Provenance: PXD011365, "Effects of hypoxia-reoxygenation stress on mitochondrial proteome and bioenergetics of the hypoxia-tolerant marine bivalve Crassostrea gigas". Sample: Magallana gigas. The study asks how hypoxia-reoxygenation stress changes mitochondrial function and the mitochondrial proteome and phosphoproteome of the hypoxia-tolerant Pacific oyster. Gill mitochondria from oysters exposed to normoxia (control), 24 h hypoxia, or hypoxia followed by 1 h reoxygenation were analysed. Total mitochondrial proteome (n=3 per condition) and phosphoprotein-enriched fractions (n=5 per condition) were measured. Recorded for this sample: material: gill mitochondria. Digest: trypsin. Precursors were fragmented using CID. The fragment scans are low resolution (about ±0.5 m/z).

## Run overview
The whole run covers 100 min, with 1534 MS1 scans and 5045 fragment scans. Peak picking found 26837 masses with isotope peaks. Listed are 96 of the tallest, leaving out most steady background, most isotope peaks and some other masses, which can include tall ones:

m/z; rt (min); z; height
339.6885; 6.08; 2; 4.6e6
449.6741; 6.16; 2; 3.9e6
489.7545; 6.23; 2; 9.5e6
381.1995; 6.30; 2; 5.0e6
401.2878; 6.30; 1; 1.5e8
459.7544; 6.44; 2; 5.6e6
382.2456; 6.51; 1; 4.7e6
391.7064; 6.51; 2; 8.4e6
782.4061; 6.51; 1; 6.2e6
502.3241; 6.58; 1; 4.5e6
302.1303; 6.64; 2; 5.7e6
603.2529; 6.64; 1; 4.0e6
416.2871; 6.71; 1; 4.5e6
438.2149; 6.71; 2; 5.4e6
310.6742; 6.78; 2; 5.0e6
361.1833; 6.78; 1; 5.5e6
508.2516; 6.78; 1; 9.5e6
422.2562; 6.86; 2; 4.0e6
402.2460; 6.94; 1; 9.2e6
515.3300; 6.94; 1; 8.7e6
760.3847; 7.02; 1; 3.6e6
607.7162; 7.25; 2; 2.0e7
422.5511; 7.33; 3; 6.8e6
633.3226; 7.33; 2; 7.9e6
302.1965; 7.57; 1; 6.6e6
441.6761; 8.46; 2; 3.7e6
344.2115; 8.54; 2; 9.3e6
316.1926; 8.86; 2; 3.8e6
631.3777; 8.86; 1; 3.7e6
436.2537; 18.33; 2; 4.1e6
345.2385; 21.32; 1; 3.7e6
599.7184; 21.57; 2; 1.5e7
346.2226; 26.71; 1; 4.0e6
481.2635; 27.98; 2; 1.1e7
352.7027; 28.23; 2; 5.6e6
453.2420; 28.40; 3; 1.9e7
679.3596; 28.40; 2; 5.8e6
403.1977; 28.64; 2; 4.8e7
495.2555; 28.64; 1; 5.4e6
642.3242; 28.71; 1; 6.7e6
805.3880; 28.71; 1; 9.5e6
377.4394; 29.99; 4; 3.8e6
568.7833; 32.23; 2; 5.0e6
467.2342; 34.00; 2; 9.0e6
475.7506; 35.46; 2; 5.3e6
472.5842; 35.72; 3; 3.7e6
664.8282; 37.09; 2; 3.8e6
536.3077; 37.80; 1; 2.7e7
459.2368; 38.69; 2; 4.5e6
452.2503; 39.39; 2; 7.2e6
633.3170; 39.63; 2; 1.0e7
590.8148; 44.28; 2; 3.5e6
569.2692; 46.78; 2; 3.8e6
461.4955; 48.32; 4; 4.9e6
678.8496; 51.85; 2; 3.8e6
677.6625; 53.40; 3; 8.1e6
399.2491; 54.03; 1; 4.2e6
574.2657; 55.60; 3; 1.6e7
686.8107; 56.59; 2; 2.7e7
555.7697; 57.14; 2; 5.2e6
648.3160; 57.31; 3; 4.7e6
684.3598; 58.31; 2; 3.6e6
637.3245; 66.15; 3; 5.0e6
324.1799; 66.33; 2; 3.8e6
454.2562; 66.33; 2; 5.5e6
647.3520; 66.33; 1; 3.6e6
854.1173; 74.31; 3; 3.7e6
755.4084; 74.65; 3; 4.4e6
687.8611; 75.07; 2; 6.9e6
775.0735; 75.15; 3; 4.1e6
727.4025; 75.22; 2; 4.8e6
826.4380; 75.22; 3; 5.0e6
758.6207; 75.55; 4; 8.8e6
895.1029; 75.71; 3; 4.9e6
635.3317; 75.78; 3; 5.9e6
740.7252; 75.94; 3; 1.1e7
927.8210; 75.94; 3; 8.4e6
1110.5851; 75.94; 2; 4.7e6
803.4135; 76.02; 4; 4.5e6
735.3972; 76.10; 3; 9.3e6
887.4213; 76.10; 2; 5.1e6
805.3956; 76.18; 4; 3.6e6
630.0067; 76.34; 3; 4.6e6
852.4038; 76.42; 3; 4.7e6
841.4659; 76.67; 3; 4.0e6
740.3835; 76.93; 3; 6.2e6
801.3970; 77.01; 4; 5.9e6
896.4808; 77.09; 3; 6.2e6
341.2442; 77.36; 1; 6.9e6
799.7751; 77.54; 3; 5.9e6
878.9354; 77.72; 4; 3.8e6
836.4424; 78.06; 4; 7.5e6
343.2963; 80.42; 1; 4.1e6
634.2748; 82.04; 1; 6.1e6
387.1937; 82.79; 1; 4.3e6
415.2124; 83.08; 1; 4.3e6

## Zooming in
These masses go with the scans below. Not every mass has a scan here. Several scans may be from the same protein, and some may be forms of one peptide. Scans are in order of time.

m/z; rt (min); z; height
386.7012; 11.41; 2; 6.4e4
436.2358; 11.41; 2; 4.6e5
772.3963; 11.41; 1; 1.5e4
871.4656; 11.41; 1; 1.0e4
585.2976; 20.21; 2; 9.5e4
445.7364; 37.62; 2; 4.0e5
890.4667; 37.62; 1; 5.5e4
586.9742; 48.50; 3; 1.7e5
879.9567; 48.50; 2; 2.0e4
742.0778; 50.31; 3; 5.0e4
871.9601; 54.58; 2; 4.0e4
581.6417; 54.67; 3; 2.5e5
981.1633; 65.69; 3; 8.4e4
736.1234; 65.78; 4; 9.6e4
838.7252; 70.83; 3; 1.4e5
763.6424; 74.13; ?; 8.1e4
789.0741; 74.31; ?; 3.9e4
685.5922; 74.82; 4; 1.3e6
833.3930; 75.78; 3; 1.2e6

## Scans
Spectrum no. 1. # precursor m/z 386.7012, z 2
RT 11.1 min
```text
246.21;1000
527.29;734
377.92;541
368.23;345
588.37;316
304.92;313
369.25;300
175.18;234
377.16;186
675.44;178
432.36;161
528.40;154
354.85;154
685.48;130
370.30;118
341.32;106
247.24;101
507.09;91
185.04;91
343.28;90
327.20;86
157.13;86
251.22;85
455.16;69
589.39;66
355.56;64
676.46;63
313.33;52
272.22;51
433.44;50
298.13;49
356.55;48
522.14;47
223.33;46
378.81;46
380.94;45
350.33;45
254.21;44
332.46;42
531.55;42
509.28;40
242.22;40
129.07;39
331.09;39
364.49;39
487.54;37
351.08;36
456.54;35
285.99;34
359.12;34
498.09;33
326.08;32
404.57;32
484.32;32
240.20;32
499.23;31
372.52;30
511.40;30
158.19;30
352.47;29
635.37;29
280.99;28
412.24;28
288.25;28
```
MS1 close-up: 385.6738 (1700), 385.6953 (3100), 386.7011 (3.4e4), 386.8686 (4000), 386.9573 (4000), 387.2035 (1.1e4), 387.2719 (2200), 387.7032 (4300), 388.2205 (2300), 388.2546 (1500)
Best match: PSGVADAR
Certainty: 99%
Matched peaks: 246.21: y2; 527.29: b6; 377.92: precursor-H2O^2; 588.37: y6; 175.18: y1; 675.44: y7; 432.36: y4; 528.40: b6+i; 341.32: b4; 185.04: b2; 343.28: y3-H2O; 157.13: a2 or y1-H2O; 589.39: y6+i; 676.46: y7+i; 433.44: y4+i; 509.28: b6-H2O; 242.22: b3; 412.24: b5

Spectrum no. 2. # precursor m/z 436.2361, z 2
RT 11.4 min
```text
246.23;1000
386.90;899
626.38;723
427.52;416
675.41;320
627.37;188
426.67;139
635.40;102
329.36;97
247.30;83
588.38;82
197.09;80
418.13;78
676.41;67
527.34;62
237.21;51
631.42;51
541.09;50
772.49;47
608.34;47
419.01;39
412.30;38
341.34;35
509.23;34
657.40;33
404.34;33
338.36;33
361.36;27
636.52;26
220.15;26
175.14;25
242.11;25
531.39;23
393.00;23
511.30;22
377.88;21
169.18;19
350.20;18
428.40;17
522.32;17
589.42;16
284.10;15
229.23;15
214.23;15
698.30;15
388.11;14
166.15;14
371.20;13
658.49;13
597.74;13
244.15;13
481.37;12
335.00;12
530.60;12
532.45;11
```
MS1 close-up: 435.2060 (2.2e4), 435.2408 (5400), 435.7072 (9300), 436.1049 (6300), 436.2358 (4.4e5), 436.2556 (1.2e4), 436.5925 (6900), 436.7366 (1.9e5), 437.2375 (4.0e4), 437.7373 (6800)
Against scan 1, the neutral mass is about 99.07 Da heavier. The two peak together, so the shorter may have broken off the longer in the ion source. The peaks in common include that scan's y1, y2, y6 and y7. Shifted by that mass: that scan's b3 to 341.34 (b4 here), b5 to 511.30 (b6 here), b6 to 626.38 (b7 here), y4 to 531.39 (y5 here).
Best match: VPSGVADAR
Certainty: 99%
Matched peaks: 246.23: y2; 386.90: y8^2; 626.38: b7; 427.52: precursor-H2O^2; 675.41: y7; 627.37: b7+i; 329.36: y7-H2O^2; 588.38: y6; 197.09: b2; 676.41: y7+i; 772.49: y8; 608.34: b7-H2O; 412.30: a5; 341.34: b4; 657.40: y7-H2O; 338.36: y7^2; 361.36: y3; 175.14: y1; 531.39: y5; 511.30: b6; 589.42: y6+i; 658.49: y7-H2O+i

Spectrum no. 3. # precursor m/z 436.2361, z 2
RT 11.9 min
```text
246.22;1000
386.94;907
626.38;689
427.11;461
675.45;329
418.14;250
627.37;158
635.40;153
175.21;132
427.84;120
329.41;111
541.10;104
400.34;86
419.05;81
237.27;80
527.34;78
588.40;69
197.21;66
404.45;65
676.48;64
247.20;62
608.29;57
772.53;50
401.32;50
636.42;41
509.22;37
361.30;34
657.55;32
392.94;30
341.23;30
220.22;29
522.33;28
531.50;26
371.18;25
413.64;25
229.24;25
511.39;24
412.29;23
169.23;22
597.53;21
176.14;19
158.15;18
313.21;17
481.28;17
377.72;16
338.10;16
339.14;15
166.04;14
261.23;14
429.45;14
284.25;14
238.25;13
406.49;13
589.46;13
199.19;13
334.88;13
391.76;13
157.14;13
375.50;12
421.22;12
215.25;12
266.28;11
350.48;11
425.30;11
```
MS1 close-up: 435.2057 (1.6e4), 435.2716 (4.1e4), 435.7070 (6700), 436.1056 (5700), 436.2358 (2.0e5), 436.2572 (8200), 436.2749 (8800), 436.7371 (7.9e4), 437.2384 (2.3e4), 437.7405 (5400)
Same precursor as scan 2. Shared peaks include scan 2's y1, y2, y3, y5, y6, y7, y8 and y8^2.
Best match: VPSGVADAR
Certainty: 99%
Matched peaks: 246.22: y2; 386.94: y8^2; 626.38: b7; 427.11: precursor-H2O^2; 675.45: y7; 627.37: b7+i; 175.21: y1; 329.41: y7-H2O^2; 588.40: y6; 197.21: b2; 676.48: y7+i; 608.29: b7-H2O; 772.53: y8; 361.30: y3; 341.23: b4; 531.50: y5; 229.24: y2-NH3; 511.39: b6; 412.29: a5; 169.23: a2; 589.46: y6+i

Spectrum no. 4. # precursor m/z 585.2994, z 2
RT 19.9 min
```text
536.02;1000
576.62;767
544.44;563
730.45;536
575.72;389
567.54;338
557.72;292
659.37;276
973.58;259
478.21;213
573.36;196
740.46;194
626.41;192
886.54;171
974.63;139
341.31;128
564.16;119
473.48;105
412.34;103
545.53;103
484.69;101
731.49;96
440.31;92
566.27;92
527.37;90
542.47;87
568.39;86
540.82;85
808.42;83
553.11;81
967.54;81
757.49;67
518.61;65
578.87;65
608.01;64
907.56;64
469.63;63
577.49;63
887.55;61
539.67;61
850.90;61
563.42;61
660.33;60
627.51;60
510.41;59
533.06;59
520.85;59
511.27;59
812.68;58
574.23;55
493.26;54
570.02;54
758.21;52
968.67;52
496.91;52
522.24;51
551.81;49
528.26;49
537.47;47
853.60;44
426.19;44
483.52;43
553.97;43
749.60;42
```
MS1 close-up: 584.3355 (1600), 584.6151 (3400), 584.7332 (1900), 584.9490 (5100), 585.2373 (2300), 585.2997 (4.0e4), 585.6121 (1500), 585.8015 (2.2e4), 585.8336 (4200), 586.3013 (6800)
Against scan 2, the neutral mass is about 298.13 Da heavier. Shared peaks include scan 2's b4 and b7. Moved by the same mass: scan 2's y1 to 473.48 (y4 here), y2 to 544.44 (y5 here), y3 to 659.37 (y6 here), y6 to 886.54 (y9 here), y7 to 973.58 (y10 here).
Best match: VPSGVADARNPS
Certainty: 99%
Matched peaks: 536.02: y11^2; 576.62: precursor-H2O^2; 544.44: y5; 730.45: y7; 659.37: y6; 973.58: y10; 626.41: b7; 886.54: y9; 974.63: y10+i; 341.31: b4; 473.48: y4; 412.34: a5; 545.53: y5+i; 731.49: y7+i; 440.31: b5; 527.37: y5-NH3; 967.54: b10; 887.55: y9+i; 660.33: y6+i; 627.51: b7+i; 968.67: b10+i; 853.60: b9

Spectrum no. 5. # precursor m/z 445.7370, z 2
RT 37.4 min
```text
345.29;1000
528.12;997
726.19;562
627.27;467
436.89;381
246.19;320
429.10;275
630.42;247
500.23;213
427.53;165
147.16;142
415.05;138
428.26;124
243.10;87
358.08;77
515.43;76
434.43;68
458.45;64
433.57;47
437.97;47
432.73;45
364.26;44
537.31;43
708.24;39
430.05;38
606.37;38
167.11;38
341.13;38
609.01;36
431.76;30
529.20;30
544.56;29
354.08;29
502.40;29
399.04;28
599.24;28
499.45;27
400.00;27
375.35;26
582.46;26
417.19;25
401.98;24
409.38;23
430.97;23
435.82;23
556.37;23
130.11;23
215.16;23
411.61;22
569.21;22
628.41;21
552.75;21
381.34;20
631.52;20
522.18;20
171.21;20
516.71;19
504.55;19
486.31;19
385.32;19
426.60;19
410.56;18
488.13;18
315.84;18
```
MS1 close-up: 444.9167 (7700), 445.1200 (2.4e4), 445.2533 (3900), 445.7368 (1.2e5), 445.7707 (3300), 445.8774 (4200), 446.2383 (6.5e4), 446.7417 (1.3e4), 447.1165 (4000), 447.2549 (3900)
Best match: EMDGLVVK
Certainty: 99%
Matched peaks: 345.29: y3; 627.27: b6-H2O; 436.89: precursor-H2O^2; 246.19: y2; 630.42: y6; 147.16: y1; 415.05: b4-H2O; 243.10: b2-H2O; 358.08: b3-H2O; 515.43: y5; 458.45: y4; 130.11: y1-NH3; 628.41: b6-H2O+i; 631.52: y6+i

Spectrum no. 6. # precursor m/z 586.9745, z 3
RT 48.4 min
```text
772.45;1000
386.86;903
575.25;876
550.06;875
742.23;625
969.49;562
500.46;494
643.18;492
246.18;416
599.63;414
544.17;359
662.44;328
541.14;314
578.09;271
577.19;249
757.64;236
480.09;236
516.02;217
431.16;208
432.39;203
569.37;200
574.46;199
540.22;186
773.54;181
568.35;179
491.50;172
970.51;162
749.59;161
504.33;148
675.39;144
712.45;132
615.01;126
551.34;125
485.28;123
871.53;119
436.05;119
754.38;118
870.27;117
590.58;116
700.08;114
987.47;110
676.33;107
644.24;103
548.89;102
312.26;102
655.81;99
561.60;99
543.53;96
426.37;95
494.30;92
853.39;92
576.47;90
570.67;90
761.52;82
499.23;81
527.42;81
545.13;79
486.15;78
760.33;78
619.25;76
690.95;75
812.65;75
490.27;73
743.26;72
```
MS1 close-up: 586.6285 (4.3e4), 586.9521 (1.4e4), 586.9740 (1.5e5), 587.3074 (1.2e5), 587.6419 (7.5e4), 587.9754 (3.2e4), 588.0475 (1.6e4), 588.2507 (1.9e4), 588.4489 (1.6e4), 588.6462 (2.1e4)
Relative to scan 2, this peptide measures about 887.44 Da heavier. Shared peaks include scan 2's y2, y7, y8 and y8^2.
Best match: EM[+15.9949]DGLVVKVPSGVADAR
Certainty: 99%
Matched peaks: 772.45: y8; 386.86: y8^2; 550.06: y11^2; 742.23: y15^2; 500.46: y10^2; 246.18: y2; 599.63: y12^2; 544.17: y16^3 or b5-H2O; 757.64: b15^2; 431.16: b4-H2O; 773.54: y8+i; 675.39: y7; 615.01: b12^2; 871.53: y9; 700.08: b14^2; 987.47: b9; 494.30: b9^2; 760.33: b7; 690.95: b14-H2O^2

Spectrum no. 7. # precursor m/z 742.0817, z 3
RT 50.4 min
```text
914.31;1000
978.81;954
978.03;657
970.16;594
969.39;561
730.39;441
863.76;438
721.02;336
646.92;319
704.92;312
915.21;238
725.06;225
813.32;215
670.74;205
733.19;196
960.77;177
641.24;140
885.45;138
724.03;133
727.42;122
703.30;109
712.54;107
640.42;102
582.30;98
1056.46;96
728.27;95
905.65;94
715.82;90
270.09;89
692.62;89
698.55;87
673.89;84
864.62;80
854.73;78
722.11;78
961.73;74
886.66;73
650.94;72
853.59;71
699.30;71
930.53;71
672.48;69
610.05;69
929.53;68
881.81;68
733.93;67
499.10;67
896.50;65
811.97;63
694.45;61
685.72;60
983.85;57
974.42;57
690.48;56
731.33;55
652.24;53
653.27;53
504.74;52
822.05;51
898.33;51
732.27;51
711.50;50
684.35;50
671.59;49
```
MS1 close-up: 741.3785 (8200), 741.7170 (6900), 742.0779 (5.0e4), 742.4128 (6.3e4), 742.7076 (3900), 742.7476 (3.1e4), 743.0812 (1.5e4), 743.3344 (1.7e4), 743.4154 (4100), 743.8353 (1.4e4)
Best match: [+42.0106]-AGVQTTERPPTDKELLLVSK
Certainty: 65%
Matched peaks: 914.31: y16^2; 978.03: y17^2; 863.76: y15^2; 813.32: y14^2; 670.74: y12^2; 885.45: b8; 703.30: b13-H2O^2; 712.54: b13^2; 1056.46: y19^2; 270.09: b3; 672.48: y6; 929.53: y8

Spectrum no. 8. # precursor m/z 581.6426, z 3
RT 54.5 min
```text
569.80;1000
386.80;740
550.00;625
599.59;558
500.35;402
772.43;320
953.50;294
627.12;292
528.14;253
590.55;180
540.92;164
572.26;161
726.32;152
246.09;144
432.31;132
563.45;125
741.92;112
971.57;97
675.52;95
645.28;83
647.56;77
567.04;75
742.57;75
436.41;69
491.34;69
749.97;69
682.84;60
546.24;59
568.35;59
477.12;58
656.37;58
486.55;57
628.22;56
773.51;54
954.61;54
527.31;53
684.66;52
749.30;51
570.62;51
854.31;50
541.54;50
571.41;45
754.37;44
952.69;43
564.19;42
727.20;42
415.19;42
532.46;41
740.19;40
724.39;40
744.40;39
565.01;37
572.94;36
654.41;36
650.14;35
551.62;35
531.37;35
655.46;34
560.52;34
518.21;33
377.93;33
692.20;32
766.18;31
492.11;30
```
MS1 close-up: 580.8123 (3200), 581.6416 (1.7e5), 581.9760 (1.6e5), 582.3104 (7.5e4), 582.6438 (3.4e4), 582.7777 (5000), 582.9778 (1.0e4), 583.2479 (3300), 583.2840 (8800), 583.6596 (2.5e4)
Relative to scan 6, the neutral mass is about 16.00 Da lighter. Recurring here: scan 6's y2, y7, y8, y8^2, y10^2, y11^2, y12^2 and y15^2. Moved by the same mass: scan 6's b7 to 744.40, b9 to 971.57.
Best match: EMDGLVVKVPSGVADAR
Certainty: 99%
Matched peaks: 569.80: b11-H2O^2 or b11-NH3^2; 386.80: y8^2; 550.00: y11^2; 599.59: y12^2; 500.35: y10^2; 772.43: y8; 953.50: b9-H2O; 528.14: b5-H2O; 590.55: y12-H2O^2; 540.92: y11-H2O^2; 726.32: b7-H2O; 246.09: y2; 432.31: y4; 741.92: y15^2; 971.57: b9; 675.52: y7; 645.28: b6; 436.41: y9^2; 546.24: b5; 773.51: y8+i; 954.61: b9-H2O+i; 684.66: y14^2; 727.20: b7-H2O+i; 744.40: b7; 531.37: y5

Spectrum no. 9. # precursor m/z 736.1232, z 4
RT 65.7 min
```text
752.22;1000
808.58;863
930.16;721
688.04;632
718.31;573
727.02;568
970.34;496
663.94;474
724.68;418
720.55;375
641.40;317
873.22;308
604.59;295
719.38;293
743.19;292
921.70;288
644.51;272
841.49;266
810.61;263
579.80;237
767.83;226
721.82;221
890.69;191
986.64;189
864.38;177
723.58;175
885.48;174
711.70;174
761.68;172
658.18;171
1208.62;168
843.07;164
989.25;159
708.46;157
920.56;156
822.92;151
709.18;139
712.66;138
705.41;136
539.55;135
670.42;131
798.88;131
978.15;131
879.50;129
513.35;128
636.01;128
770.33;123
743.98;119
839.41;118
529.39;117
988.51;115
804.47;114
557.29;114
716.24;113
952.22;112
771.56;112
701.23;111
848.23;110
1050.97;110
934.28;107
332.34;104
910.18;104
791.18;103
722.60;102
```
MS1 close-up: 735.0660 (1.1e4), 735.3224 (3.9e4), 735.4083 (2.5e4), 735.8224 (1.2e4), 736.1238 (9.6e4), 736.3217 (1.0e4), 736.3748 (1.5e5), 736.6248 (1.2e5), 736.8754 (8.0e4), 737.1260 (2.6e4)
Best match: ASIQLQEAELNEIQSETGFSHNQIVR
Certainty: 99%
Matched peaks: 752.22: y13^2; 808.58: y14^2; 930.16: y16^2; 688.04: y12^2; 970.34: b9; 663.94: b12^2; 724.68: y19^3; 720.55: b13^2; 641.40: b6; 873.22: y15^2; 644.51: y11^2; 841.49: b8; 810.61: y21^3; 986.64: y17^2; 658.18: y17^3; 539.55: y14^3; 513.35: b5; 770.33: b7; 529.39: y9^2; 701.23: y18^3; 1050.97: y18^2

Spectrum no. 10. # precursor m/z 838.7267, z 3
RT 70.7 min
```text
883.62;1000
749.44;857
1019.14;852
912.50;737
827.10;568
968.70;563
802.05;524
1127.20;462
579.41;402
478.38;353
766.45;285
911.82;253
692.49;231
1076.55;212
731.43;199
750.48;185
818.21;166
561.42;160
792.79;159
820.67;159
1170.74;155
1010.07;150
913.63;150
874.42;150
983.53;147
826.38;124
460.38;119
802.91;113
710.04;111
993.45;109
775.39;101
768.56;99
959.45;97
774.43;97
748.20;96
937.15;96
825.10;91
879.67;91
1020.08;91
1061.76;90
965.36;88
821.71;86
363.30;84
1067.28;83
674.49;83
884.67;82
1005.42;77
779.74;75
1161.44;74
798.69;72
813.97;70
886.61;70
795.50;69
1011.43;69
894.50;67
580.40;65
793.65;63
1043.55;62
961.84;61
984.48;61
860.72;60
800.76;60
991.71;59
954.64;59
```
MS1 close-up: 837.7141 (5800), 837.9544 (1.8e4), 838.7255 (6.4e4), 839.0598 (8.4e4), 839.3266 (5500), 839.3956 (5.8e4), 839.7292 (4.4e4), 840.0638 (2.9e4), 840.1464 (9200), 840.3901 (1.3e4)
Best match: DKPTDEELDM[+15.9949]LDLAYGLTDTSR
Certainty: 99%
Matched peaks: 883.62: b15^2; 749.44: y7; 1019.14: b18^2; 912.50: y8; 968.70: b17^2; 802.05: b14^2; 1127.20: b20^2; 579.41: y5; 478.38: y4; 766.45: b13^2; 692.49: y6; 1076.55: b19^2; 731.43: y7-H2O; 750.48: y7+i; 1170.74: b21^2; 1010.07: b18-H2O^2; 913.63: y8+i; 983.53: y9; 710.04: b12^2; 363.30: y3; 894.50: y8-H2O; 580.40: y5+i; 1043.55: b9; 984.48: y9+i

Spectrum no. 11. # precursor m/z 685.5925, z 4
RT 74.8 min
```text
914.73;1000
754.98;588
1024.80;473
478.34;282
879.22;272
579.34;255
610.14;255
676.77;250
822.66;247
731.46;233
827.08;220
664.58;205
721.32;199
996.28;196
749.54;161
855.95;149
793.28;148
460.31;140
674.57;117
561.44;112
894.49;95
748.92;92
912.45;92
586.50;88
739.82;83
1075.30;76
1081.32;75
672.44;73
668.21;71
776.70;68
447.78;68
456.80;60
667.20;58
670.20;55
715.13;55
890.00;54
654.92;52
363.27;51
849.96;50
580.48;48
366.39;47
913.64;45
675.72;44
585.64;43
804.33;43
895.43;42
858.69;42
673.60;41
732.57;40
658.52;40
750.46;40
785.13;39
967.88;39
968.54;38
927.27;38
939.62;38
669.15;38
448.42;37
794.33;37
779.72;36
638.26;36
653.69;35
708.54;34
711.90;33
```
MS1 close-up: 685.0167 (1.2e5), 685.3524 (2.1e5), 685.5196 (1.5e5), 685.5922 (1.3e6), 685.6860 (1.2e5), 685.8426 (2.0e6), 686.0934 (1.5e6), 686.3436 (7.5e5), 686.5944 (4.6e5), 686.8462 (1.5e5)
Against scan 10, this peptide measures about 225.18 Da heavier. Recurring here: that scan's y3, y4, y5, y7 and y8. Moved by the same mass, divided by the ion's charge: scan 10's b12^2 to 822.66 (b14^2 here), b13^2 to 879.22 (b15^2 here), b14^2 to 914.73 (b16^2 here), b15^2 to 996.28 (b17^2 here), b17^2 to 1081.32 (b19^2 here).
Best match: IKDKPTDEELDMLDLAYGLTDTSR
Certainty: 99%
Matched peaks: 914.73: b16^2; 754.98: b20^3; 1024.80: b18^2; 478.34: y4; 879.22: b15^2; 579.34: y5; 610.14: b16^3; 822.66: b14^2; 731.46: y7-H2O; 827.08: b22^3; 664.58: b17^3; 721.32: b19^3; 996.28: b17^2; 749.54: y7; 855.95: b23^3; 793.28: b21^3; 460.31: y4-H2O; 561.44: y5-H2O; 894.49: y8-H2O; 912.45: y8; 586.50: b15^3; 1081.32: b19^2; 363.27: y3; 580.48: y5+i; 913.64: y8+i; 732.57: y7-H2O+i; 750.46: y7+i; 708.54: b12^2

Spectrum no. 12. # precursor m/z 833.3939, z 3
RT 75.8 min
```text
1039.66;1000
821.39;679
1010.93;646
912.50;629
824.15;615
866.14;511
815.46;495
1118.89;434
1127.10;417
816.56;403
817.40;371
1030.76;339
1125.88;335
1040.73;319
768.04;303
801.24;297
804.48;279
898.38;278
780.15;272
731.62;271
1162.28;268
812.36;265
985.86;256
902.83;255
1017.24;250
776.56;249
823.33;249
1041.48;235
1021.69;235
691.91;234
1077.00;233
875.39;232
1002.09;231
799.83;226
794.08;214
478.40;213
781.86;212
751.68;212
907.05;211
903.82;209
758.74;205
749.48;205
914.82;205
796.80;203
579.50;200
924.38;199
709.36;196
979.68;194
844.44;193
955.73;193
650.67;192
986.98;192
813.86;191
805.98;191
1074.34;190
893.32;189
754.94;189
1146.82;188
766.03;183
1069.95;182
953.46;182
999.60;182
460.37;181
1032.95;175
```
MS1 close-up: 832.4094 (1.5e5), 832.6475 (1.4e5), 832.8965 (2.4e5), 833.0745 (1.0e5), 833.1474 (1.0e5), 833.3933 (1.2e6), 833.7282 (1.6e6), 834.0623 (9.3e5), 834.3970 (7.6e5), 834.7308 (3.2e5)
Relative to scan 10, the neutral mass is about 16.00 Da lighter. The peaks in common include scan 10's y4 and y8. Shifted by that mass, divided by the ion's charge: scan 10's b14^2 to 794.08, b15^2 to 875.39, b18^2 to 1010.93, b20^2 to 1118.89.
Best match: DKPTDEELDMLDLAYGLTDTSR
Certainty: 90%
Matched peaks: 1010.93: b18^2; 912.50: y8; 815.46: b7; 1118.89: b20^2; 875.39: b15^2; 794.08: b14^2; 478.40: y4; 907.05: y16^2; 749.48: y7 or b13-H2O^2

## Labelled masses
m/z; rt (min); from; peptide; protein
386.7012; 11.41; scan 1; PSGVADAR; Uncharacterized protein (A0A8W8J810)
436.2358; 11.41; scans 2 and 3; VPSGVADAR; Uncharacterized protein (A0A8W8J810)
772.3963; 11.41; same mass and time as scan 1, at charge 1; PSGVADAR; Uncharacterized protein (A0A8W8J810)
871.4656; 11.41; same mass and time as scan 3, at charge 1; VPSGVADAR; Uncharacterized protein (A0A8W8J810)
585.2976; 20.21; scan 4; VPSGVADARNPS; Uncharacterized protein (A0A8W8J810)
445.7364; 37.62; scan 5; EMDGLVVK; Uncharacterized protein (A0A8W8J810)
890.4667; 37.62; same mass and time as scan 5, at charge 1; EMDGLVVK; Uncharacterized protein (A0A8W8J810)
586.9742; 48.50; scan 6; EM[+15.9949]DGLVVKVPSGVADAR; Uncharacterized protein (A0A8W8J810)
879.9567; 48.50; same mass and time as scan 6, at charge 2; EM[+15.9949]DGLVVKVPSGVADAR; Uncharacterized protein (A0A8W8J810)
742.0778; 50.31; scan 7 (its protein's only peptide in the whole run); [+42.0106]-AGVQTTERPPTDKELLLVSK (uncertain); Death domain-containing protein (A0A8W8MTV7), if the peptide is right (rests on one peptide)
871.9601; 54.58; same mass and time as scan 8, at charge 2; EMDGLVVKVPSGVADAR; Uncharacterized protein (A0A8W8J810)
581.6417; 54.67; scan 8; EMDGLVVKVPSGVADAR; Uncharacterized protein (A0A8W8J810)
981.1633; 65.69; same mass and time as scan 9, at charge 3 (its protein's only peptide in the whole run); ASIQLQEAELNEIQSETGFSHNQIVR; EF-hand domain-containing protein (A0A8W8IEN9) (rests on one peptide)
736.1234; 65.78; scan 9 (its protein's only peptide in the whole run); ASIQLQEAELNEIQSETGFSHNQIVR; EF-hand domain-containing protein (A0A8W8IEN9) (rests on one peptide)
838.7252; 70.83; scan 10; DKPTDEELDM[+15.9949]LDLAYGLTDTSR; Uncharacterized protein (A0A8W8J810)
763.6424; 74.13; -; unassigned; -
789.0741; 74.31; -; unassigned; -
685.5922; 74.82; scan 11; IKDKPTDEELDMLDLAYGLTDTSR; Uncharacterized protein (A0A8W8J810)
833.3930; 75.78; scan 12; DKPTDEELDMLDLAYGLTDTSR; Uncharacterized protein (A0A8W8J810)

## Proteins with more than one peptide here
- Scans 1, 2, 3, 4, 5, 6, 8, 10, 11 and 12: 7 peptides of Uncharacterized protein (A0A8W8J810, Magallana gigas). These scans cover residues 584-607 and 617-636 of its 636 residues.